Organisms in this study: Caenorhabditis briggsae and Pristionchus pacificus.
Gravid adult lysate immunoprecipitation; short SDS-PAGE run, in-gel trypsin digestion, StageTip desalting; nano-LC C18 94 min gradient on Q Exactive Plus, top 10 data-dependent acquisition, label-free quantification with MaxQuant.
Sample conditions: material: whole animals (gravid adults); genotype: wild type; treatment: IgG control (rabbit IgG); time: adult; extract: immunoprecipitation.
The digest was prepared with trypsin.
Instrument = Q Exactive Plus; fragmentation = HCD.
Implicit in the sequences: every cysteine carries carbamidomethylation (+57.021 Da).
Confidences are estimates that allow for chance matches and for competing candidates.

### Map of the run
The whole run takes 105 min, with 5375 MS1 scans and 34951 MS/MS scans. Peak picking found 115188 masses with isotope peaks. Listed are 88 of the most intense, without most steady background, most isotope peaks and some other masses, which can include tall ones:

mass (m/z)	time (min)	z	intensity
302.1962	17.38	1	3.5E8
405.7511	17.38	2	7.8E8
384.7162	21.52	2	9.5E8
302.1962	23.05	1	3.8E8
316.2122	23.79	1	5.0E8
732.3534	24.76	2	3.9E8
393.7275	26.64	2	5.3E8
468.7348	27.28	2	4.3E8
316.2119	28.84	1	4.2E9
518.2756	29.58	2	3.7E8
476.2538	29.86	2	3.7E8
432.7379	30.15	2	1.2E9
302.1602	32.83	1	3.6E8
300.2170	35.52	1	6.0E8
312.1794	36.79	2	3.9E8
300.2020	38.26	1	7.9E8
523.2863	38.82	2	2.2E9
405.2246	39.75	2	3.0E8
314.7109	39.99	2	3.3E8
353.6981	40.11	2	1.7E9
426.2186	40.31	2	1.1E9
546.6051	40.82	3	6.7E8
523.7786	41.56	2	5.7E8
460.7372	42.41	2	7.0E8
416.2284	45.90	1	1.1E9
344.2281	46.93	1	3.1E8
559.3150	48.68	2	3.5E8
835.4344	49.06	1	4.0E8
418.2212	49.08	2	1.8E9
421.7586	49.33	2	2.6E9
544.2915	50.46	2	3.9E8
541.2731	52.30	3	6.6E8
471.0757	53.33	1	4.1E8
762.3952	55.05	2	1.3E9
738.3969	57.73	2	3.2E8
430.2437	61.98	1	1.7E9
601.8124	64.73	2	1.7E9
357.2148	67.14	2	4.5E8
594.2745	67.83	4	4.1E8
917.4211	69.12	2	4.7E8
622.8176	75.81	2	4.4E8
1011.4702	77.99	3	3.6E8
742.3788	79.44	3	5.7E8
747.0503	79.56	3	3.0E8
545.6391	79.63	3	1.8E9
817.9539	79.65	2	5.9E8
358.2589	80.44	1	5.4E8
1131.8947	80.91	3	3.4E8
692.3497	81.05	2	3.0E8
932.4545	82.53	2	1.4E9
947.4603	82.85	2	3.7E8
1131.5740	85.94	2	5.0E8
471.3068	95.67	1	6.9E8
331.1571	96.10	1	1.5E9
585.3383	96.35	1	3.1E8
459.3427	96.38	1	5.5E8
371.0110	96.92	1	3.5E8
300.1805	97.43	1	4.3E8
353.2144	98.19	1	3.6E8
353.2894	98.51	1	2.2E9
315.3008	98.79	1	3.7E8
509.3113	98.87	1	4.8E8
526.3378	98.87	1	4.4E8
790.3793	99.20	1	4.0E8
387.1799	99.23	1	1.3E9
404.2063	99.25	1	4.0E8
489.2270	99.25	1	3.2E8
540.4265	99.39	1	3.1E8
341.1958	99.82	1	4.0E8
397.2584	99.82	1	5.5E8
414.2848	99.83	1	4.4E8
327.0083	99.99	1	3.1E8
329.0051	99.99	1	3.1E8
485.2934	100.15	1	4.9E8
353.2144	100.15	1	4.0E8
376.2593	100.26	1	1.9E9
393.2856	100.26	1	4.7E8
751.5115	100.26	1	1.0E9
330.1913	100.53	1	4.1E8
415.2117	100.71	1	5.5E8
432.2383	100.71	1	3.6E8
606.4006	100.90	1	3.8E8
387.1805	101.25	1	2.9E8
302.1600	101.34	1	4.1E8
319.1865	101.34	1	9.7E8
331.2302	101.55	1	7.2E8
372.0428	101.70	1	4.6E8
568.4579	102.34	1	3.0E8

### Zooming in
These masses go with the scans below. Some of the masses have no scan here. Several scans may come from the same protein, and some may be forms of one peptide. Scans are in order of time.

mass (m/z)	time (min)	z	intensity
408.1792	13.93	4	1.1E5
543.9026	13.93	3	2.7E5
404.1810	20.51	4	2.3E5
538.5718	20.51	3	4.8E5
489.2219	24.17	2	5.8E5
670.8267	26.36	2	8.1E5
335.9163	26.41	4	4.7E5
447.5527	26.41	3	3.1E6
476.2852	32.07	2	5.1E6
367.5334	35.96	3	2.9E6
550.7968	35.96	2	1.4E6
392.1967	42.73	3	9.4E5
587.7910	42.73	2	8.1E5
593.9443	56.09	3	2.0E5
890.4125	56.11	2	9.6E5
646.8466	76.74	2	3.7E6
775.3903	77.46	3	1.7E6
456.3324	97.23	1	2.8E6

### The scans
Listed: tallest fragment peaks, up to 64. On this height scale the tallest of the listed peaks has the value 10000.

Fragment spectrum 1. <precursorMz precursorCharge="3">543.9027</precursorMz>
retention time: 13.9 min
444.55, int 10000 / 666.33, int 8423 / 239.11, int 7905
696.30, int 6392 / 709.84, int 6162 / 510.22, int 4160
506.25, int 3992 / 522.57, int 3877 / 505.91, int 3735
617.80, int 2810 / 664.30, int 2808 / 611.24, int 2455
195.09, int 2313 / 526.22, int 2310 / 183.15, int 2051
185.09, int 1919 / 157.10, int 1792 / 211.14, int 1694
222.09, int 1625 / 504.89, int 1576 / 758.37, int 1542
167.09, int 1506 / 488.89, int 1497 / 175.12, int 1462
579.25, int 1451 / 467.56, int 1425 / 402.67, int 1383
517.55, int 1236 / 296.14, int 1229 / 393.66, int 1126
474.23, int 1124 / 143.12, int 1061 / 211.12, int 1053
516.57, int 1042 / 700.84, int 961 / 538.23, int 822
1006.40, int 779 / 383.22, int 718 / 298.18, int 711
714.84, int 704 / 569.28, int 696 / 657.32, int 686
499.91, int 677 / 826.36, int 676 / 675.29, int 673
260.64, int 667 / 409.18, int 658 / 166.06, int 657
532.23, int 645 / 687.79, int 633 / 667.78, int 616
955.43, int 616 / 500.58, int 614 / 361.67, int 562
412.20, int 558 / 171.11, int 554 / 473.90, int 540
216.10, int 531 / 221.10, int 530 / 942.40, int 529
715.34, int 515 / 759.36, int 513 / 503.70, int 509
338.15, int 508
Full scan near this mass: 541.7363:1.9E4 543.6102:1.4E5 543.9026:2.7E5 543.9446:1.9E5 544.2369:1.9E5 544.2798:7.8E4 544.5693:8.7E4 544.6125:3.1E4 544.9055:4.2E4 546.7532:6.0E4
Peptide call: THGISQSDEHESM(+15.99)R - 99%
Peak labels: b2 = 239.11, y12++ = 696.30, y13+++ = 510.22, precursor-CH4SO+++ = 522.57, y12-CH4SO++ = 664.30, y10++ = 611.24, y1 = 175.12, y10-CH4SO++ = 579.25, y6++ = 402.67, b3 = 296.14, y6-H2O++ = 393.66, y4-CH4SO = 474.23, a2 = 211.12, y4 = 538.23, y8 = 1006.40, b8 = 826.36, y5 = 675.29, y3 = 409.18, y12-NH3++ = 687.79, y11++ = 667.78, b2-H2O = 221.10, y8-CH4SO = 942.40, y8++ = 503.70, y5++ = 338.15

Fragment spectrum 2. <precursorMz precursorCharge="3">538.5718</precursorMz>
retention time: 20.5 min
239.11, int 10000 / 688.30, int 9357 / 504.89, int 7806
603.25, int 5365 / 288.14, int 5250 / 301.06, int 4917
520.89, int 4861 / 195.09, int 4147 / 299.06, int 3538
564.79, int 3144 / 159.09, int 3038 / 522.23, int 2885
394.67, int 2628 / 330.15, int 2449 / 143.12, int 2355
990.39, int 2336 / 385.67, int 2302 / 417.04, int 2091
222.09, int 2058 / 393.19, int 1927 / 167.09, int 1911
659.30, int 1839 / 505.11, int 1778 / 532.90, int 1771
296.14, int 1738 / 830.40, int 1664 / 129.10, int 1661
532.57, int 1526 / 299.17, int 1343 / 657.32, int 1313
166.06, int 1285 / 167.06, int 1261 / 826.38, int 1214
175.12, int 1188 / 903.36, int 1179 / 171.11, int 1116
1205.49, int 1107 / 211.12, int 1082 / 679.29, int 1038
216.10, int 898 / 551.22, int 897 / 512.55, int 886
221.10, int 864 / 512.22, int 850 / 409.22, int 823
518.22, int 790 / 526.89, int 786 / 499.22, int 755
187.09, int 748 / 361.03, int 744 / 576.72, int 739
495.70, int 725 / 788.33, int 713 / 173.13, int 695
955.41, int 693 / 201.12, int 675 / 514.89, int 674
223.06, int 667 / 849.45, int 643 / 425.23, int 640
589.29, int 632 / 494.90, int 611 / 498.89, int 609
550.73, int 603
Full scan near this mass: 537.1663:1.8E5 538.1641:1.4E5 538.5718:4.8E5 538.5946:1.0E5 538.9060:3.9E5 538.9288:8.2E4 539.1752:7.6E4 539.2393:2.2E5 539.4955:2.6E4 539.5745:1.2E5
Against scan 1, this peptide measures about 15.99 Da lighter. The peaks in common include that scan's b2, b3, b8 and y1. Moved by the same mass, divided by the ion's charge: scan 1's y3 to 393.19, y4 to 522.23, y5 to 659.30, y5++ to 330.15, y6++ to 394.67.
Peptide call: THGISQSDEHESMR - 99%
Peak labels: b2 = 239.11, y12++ = 688.30, y13+++ = 504.89, y10++ = 603.25, int. HG = 195.09, y4 = 522.23, y6++ = 394.67, y5++ = 330.15, int. GI-CO = 143.12, y8 = 990.39, y6-H2O++ = 385.67, y3 = 393.19, int. HG-CO = 167.09, y5 = 659.30, precursor-NH3+++ = 532.90, b3 = 296.14, precursor-H2O+++ = 532.57, b8 = 826.38, y1 = 175.12, y7 = 903.36, int. GI = 171.11, y10 = 1205.49, a2 = 211.12, y12-H2O++ = 679.29, int. SQ = 216.10, y9-NH3++ = 551.22, b2-H2O = 221.10, b4 = 409.22, y8++ = 495.70, y6 = 788.33, int. IS-CO = 173.13, b9 = 955.41, int. IS = 201.12, y9-H2O++ = 550.73

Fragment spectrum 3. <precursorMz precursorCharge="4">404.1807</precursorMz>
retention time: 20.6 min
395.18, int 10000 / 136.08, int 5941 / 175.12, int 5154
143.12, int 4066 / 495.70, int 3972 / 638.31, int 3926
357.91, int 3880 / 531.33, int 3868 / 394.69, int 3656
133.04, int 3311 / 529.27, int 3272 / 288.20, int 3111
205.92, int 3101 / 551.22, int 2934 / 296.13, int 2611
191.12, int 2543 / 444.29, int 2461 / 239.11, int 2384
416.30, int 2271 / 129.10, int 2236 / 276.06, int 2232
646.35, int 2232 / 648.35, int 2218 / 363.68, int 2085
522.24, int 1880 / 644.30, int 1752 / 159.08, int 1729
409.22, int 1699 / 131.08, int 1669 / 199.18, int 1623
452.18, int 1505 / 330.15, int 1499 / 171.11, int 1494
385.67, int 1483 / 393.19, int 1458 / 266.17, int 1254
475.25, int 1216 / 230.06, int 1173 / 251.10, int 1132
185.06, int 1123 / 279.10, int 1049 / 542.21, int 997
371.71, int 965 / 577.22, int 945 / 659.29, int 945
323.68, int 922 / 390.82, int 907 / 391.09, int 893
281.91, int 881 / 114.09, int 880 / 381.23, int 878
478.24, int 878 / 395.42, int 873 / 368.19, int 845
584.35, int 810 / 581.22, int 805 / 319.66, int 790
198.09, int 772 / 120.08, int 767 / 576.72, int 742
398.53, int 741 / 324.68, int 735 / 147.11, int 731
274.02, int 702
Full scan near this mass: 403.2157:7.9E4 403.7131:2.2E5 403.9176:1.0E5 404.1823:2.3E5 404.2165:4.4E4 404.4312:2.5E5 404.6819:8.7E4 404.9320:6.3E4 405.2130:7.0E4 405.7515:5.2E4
The same neutral mass as scan 2, at another charge and at about the same time. Recurring here: scan 2's b2, b3, b4, y1, y3, y4, y5++ and y8++.
Peptide call: THGISQSDEHESMR - 99%
Peak labels: y1 = 175.12, y8++ = 495.70, y9-NH3++ = 551.22, b3 = 296.13, b2 = 239.11, y4 = 522.24, b4 = 409.22, y7++ = 452.18, y5++ = 330.15, y6-H2O++ = 385.67, y3 = 393.19, a4 = 381.23, b5-H2O = 478.24

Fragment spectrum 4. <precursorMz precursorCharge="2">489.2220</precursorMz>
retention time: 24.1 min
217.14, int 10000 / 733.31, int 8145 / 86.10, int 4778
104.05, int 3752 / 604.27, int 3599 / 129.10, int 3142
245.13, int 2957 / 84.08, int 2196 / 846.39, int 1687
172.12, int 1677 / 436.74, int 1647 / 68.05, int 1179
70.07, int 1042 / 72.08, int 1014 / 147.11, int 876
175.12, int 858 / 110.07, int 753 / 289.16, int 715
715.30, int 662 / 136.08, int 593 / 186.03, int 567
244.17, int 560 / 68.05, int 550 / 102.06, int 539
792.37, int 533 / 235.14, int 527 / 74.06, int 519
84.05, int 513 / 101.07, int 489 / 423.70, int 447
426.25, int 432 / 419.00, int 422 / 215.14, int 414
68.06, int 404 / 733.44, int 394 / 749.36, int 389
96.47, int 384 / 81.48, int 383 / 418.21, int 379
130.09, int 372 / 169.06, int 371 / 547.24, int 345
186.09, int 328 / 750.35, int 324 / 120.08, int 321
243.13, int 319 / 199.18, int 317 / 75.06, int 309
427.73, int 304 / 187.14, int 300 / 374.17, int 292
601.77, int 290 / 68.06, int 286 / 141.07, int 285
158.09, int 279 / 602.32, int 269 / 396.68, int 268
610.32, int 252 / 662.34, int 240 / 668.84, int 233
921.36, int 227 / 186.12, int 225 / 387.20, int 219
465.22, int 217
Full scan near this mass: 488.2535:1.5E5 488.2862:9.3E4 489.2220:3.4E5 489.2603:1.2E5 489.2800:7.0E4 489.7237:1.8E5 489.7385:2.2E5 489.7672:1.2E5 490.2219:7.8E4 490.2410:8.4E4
Peptide call: MLEGEENR - 99%
Peak labels: a2 = 217.14, y6 = 733.31, imm. L/I = 86.10, imm. M = 104.05, y5 = 604.27, b2 = 245.13, y7 = 846.39, y1 = 175.12, y2 = 289.16, y6-H2O = 715.30, imm. E = 102.06, imm. E-H2O = 84.05, y7++ = 423.70, int. LE-CO = 215.14, y3 = 418.21, y4 = 547.24, int. LE = 243.13, b3 = 374.17, y1-NH3 = 158.09

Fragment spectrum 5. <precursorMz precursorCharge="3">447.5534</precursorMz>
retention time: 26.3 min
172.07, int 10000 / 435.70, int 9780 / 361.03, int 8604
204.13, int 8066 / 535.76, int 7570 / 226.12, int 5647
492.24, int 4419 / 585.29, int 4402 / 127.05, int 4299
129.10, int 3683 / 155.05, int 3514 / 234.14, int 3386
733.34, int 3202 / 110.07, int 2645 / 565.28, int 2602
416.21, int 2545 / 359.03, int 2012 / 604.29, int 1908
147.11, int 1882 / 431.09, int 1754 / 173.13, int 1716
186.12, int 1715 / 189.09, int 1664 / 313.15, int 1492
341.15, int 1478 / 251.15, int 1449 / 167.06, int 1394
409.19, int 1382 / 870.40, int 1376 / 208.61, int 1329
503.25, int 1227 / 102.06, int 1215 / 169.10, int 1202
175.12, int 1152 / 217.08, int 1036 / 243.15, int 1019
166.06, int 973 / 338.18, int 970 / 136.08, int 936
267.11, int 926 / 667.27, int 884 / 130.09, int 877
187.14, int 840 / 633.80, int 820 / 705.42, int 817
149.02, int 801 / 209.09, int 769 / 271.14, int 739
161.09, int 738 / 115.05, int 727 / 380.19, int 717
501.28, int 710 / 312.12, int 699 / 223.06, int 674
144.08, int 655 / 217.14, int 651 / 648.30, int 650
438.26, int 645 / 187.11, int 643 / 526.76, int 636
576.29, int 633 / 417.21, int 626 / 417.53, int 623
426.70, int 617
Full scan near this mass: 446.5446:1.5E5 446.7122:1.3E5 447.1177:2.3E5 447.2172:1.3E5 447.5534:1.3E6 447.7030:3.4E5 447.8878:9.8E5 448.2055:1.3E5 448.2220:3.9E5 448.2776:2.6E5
Peptide call: GNVSIHETSPDGK - 99%
Peak labels: b2 = 172.07, y8++ = 435.70, y2 = 204.13, y10++ = 535.76, y9++ = 492.24, y11++ = 585.29, y1-H2O = 129.10, b2-NH3 = 155.05, y7 = 733.34, imm. H = 110.07, y4 = 416.21, y6 = 604.29, y1 = 147.11, y2-H2O = 186.12, int. TS = 189.09, b4-NH3 = 341.15, int. IH = 251.15, y8 = 870.40, y4++ = 208.61, y5 = 503.25, imm. E = 102.06, a3 = 243.15, int. SIH = 338.18, int. HE = 267.11, y1-NH3 = 130.09, y12-NH3++ = 633.80, b3 = 271.14, int. TS-CO = 161.09, int. IHE = 380.19, a2 = 144.08, y2-NH3 = 187.11, y10-H2O++ = 526.76, y11-H2O++ = 576.29, y8-H2O++ = 426.70

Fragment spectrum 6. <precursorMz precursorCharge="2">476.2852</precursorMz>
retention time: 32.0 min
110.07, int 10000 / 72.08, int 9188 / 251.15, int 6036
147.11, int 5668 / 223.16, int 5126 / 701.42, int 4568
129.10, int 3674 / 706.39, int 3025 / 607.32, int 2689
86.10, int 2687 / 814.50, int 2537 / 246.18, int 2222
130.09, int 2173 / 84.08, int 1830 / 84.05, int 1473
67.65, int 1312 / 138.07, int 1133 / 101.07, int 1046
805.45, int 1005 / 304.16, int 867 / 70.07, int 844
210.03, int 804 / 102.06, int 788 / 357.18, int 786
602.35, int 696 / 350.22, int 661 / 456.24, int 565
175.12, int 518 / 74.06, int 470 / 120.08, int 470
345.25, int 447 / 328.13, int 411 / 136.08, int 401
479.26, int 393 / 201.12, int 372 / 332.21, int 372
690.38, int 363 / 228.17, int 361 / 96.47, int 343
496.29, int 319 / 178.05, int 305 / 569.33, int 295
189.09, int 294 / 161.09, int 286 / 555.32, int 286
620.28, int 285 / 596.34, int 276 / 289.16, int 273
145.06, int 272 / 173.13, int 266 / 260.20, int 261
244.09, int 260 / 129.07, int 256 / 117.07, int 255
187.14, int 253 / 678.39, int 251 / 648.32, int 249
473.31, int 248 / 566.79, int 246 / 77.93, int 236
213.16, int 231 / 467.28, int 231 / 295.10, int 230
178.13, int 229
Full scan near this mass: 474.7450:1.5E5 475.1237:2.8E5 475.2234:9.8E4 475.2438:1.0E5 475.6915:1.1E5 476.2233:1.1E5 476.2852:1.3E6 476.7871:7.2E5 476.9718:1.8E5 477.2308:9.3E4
Peptide call: HLVEQVVK - 99%
Peak labels: imm. H = 110.07, imm. V = 72.08, b2 = 251.15, y1 = 147.11, a2 = 223.16, y6 = 701.42, y1-H2O = 129.10, b6 = 706.39, b5 = 607.32, imm. L/I = 86.10, y7 = 814.50, y2 = 246.18, y1-NH3 = 130.09, imm. K-NH3 = 84.08, imm. E-H2O = 84.05, imm. Q = 101.07, b7 = 805.45, b5++ = 304.16, imm. E = 102.06, int. VEQ = 357.18, y5 = 602.35, b3 = 350.22, int. VEQV = 456.24, y3 = 345.25, b4 = 479.26, b3-H2O = 332.21, y2-H2O = 228.17, a6 = 678.39, y4 = 473.31, int. LV = 213.16, precursor-H2O++ = 467.28

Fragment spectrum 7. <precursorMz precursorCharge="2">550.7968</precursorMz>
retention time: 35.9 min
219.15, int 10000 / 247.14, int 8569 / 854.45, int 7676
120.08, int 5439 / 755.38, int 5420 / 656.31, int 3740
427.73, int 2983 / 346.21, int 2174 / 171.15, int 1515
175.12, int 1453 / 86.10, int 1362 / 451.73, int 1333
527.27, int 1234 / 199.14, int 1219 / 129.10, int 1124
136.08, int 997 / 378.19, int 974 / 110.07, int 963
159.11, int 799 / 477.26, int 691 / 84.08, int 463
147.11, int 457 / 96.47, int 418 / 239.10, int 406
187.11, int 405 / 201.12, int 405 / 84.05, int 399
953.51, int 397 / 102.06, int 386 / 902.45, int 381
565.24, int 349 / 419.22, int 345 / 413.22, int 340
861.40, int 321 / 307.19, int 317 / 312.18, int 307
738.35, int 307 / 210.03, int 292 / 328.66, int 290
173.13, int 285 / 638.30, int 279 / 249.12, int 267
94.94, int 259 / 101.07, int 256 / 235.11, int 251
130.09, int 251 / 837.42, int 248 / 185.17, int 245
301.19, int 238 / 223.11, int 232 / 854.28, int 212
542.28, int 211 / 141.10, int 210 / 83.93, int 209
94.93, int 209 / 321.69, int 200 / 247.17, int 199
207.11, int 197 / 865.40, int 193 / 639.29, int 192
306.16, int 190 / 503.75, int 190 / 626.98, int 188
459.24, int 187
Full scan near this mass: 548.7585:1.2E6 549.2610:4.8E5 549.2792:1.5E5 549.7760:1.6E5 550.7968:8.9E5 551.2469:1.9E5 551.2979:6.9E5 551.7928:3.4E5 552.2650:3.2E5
Peptide call: FVVVENTHR - 99%
Peak labels: a2 = 219.15, b2 = 247.14, y7 = 854.45, imm. F = 120.08, y6 = 755.38, y5 = 656.31, y7++ = 427.73, b3 = 346.21, int. VV-CO = 171.15, y1 = 175.12, y4 = 527.27, int. VV = 199.14, y6++ = 378.19, imm. H = 110.07, y8++ = 477.26, imm. E-H2O = 84.05, y8 = 953.51, imm. E = 102.06, y7-NH3++ = 419.22, y3 = 413.22, y2 = 312.18, y6-NH3 = 738.35, y5++ = 328.66, y5-H2O = 638.30, y7-NH3 = 837.42, precursor-NH3++ = 542.28, y5-NH3 = 639.29

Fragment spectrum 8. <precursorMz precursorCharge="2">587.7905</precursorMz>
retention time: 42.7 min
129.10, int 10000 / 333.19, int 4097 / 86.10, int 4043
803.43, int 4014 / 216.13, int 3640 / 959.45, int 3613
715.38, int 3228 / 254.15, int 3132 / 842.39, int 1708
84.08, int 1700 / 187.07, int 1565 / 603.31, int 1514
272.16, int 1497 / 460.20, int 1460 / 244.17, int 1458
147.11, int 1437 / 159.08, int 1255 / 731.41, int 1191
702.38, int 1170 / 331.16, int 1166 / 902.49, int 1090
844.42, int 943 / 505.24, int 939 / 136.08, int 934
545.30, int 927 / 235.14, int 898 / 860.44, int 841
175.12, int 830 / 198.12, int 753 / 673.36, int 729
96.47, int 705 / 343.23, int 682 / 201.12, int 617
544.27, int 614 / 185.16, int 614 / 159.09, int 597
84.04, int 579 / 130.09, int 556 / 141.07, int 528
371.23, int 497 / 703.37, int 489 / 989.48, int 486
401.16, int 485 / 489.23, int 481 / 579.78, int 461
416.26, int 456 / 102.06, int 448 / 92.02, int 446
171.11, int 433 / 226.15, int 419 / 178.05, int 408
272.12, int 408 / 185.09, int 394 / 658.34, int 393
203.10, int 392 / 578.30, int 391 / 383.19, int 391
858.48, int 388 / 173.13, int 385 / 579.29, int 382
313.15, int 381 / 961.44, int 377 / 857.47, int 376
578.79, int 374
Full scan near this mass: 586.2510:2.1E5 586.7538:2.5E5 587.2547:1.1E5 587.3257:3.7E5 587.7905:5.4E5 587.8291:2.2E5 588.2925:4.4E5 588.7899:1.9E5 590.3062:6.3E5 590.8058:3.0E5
Peptide call: SKDEPIGDWK - 99%
Peak labels: y1-H2O = 129.10, y2 = 333.19, imm. L/I = 86.10, b2 = 216.13, y8 = 959.45, y6 = 715.38, b8 = 842.39, imm. K-NH3 = 84.08, b4 = 460.20, y1 = 147.11, b3 = 331.16, y7 = 844.42, y4 = 505.24, b2-H2O = 198.12, y9++ = 544.27, imm. W = 159.09, imm. E-H2O = 84.04, y1-NH3 = 130.09, imm. E = 102.06, int. PIGD = 383.19, precursor-H2O++ 13C = 579.29, b3-H2O = 313.15, precursor-H2O++ = 578.79

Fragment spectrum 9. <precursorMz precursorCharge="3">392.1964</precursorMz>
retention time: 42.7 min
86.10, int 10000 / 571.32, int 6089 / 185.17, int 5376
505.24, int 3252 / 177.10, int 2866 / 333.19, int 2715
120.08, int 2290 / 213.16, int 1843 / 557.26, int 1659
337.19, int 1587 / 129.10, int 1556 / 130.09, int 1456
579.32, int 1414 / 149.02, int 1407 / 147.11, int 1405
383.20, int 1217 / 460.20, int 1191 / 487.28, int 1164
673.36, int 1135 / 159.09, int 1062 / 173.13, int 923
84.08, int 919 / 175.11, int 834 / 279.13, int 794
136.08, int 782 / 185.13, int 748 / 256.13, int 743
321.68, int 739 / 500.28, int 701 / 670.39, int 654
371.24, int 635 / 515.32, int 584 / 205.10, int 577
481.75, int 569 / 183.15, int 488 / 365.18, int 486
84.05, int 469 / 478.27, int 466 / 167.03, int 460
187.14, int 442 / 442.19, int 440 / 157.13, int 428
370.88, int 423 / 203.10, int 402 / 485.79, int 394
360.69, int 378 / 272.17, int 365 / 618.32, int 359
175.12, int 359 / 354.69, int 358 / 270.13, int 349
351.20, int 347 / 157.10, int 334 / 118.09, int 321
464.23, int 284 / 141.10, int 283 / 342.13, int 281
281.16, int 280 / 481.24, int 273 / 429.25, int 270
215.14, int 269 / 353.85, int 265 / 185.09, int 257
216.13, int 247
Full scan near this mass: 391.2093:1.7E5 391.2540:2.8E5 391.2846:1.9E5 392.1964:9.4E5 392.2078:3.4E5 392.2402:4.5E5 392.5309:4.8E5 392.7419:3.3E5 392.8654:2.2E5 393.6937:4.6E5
Same neutral mass as scan 8, in a different charge state and at about the same time. Shared peaks include scan 8's b2, b4, y1, y2 and y4.
Peptide call: SKDEPIGDWK - 99%
Peak labels: imm. L/I = 86.10, y4 = 505.24, y2 = 333.19, b5 = 557.26, y1-H2O = 129.10, y1-NH3 = 130.09, y1 = 147.11, b4 = 460.20, imm. W = 159.09, imm. K-NH3 = 84.08, b5++ = 279.13, imm. E-H2O = 84.05, b4-H2O = 442.19, y5 = 618.32, b5-H2O++ = 270.13, int. DEP = 342.13, b2 = 216.13

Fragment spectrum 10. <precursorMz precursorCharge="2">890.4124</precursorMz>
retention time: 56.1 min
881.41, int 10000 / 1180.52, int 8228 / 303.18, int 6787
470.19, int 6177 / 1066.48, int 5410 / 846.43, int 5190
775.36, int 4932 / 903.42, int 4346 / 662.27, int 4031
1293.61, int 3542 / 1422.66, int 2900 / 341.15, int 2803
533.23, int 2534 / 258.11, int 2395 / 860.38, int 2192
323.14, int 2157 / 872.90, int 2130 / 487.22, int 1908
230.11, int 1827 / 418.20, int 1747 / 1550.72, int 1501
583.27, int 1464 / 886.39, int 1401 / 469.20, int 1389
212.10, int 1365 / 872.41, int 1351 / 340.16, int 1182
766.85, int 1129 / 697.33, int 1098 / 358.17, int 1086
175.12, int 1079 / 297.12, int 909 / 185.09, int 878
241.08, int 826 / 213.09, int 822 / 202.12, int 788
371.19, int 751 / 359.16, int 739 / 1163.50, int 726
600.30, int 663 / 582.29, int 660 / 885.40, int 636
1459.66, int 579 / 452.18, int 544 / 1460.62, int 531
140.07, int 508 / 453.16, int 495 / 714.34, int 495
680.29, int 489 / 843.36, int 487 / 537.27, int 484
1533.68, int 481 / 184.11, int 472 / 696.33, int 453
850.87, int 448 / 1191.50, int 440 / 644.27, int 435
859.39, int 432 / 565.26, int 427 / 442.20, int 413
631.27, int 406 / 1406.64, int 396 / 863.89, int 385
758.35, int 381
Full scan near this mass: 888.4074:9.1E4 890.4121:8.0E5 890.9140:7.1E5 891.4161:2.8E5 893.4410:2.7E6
Peptide call: QTQELNYQLEDDQR - 99%
Peak labels: precursor-H2O++ = 881.41, y9 = 1180.52, y2 = 303.18, b4-NH3 = 470.19, y8 = 1066.48, y6 = 775.36, y7 = 903.42, y5 = 662.27, y10 = 1293.61, y11 = 1422.66, b3-NH3 = 341.15, y4 = 533.23, int. QE = 258.11, b7-NH3 = 860.38, b4 = 487.22, b2 = 230.11, y3 = 418.20, y12 = 1550.72, b5-NH3 = 583.27, y7-NH3 = 886.39, b4-H2O = 469.20, b2-H2O = 212.10, b3-H2O = 340.16, y12-H2O++ = 766.85, b3 = 358.17, y1 = 175.12, b2-NH3 = 213.09, a2 = 202.12, int. QEL = 371.19, int. TQE = 359.16, y9-NH3 = 1163.50, b5 = 600.30, b5-H2O = 582.29, y7-H2O = 885.40, b12-NH3 = 1460.62, b6 = 714.34, y12-NH3 = 1533.68, b6-H2O = 696.33, y5-H2O = 644.27, b7-H2O = 859.39

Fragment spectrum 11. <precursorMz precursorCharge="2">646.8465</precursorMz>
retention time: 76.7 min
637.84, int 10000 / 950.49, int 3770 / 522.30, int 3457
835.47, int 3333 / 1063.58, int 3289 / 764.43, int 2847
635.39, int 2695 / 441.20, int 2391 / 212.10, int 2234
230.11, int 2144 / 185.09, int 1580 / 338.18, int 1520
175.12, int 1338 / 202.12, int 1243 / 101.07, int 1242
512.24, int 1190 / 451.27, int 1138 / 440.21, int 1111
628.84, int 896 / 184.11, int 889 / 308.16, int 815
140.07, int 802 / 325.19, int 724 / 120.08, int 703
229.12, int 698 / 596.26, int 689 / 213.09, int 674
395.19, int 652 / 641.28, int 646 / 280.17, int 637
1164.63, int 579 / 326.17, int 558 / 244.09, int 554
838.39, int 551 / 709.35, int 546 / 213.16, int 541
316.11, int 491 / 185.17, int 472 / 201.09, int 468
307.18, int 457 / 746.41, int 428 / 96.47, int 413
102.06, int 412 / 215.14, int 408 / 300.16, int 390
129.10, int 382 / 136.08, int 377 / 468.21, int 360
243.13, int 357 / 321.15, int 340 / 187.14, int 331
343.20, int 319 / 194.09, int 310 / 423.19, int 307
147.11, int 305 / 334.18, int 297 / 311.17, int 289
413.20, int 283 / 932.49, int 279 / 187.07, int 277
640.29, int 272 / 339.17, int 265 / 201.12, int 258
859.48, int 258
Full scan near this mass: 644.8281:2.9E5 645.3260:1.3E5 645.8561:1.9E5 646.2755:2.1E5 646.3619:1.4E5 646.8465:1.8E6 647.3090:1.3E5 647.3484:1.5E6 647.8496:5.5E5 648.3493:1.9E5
Peptide call: QTLDAEIAIYR - 99%
Peak labels: precursor-H2O++ = 637.84, y8 = 950.49, y4 = 522.30, y7 = 835.47, y9 = 1063.58, y6 = 764.43, y5 = 635.39, b4-NH3 = 441.20, b2-H2O = 212.10, b2 = 230.11, y2 = 338.18, y1 = 175.12, a2 = 202.12, a1 = 101.07, b5-NH3 = 512.24, y3 = 451.27, b4-H2O = 440.21, b3-H2O = 325.19, int. LD = 229.12, b2-NH3 = 213.09, b6-NH3 = 641.28, y10 = 1164.63, b3-NH3 = 326.17, int. DAE = 316.11, int. AE = 201.09, imm. E = 102.06, int. TL = 215.14, int. LDA = 300.16, imm. Y = 136.08, int. EI = 243.13, y2-NH3 = 321.15, int. TL-CO = 187.14, b3 = 343.20, y8-H2O = 932.49, int. DA = 187.07, b6-H2O = 640.29, int. LD-CO = 201.12

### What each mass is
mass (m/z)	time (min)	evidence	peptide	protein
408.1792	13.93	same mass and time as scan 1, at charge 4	THGISQSDEHESM(+15.99)R	Ifa-1 (A0A2A6D1W1)
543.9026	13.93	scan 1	THGISQSDEHESM(+15.99)R	Ifa-1 (A0A2A6D1W1)
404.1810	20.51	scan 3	THGISQSDEHESMR	Ifa-1 (A0A2A6D1W1)
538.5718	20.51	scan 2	THGISQSDEHESMR	Ifa-1 (A0A2A6D1W1)
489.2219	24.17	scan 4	MLEGEENR	Ifa-1 (A0A2A6D1W1)
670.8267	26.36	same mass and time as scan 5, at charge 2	GNVSIHETSPDGK	Ifa-1 (A0A2A6D1W1)
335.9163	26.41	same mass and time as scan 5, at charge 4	GNVSIHETSPDGK	Ifa-1 (A0A2A6D1W1)
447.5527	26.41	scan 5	GNVSIHETSPDGK	Ifa-1 (A0A2A6D1W1)
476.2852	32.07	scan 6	HLVEQVVK	Ifa-1 (A0A2A6D1W1)
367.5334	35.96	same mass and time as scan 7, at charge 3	FVVVENTHR	Ifa-1 (A0A2A6D1W1)
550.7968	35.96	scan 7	FVVVENTHR	Ifa-1 (A0A2A6D1W1)
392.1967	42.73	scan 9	SKDEPIGDWK	Ifa-1 (A0A2A6D1W1)
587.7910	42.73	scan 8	SKDEPIGDWK	Ifa-1 (A0A2A6D1W1)
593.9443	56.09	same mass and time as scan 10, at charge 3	QTQELNYQLEDDQR	Ifa-1 (A0A2A6D1W1)
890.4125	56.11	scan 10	QTQELNYQLEDDQR	Ifa-1 (A0A2A6D1W1)
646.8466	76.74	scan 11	QTLDAEIAIYR	Ifa-1 (A0A2A6D1W1)
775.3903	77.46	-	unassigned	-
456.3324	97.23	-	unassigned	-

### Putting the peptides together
- Scans 1, 2, 3, 4, 5, 6, 7, 8, 9, 10 and 11: 8 peptides of Ifa-1 (WBGene00093410, A0A2A6D1W1, Pristionchus pacificus). These scans cover residues 1335-1348, 1383-1393, 1395-1402, 1407-1428 and 1446-1477 of its 1556 residues.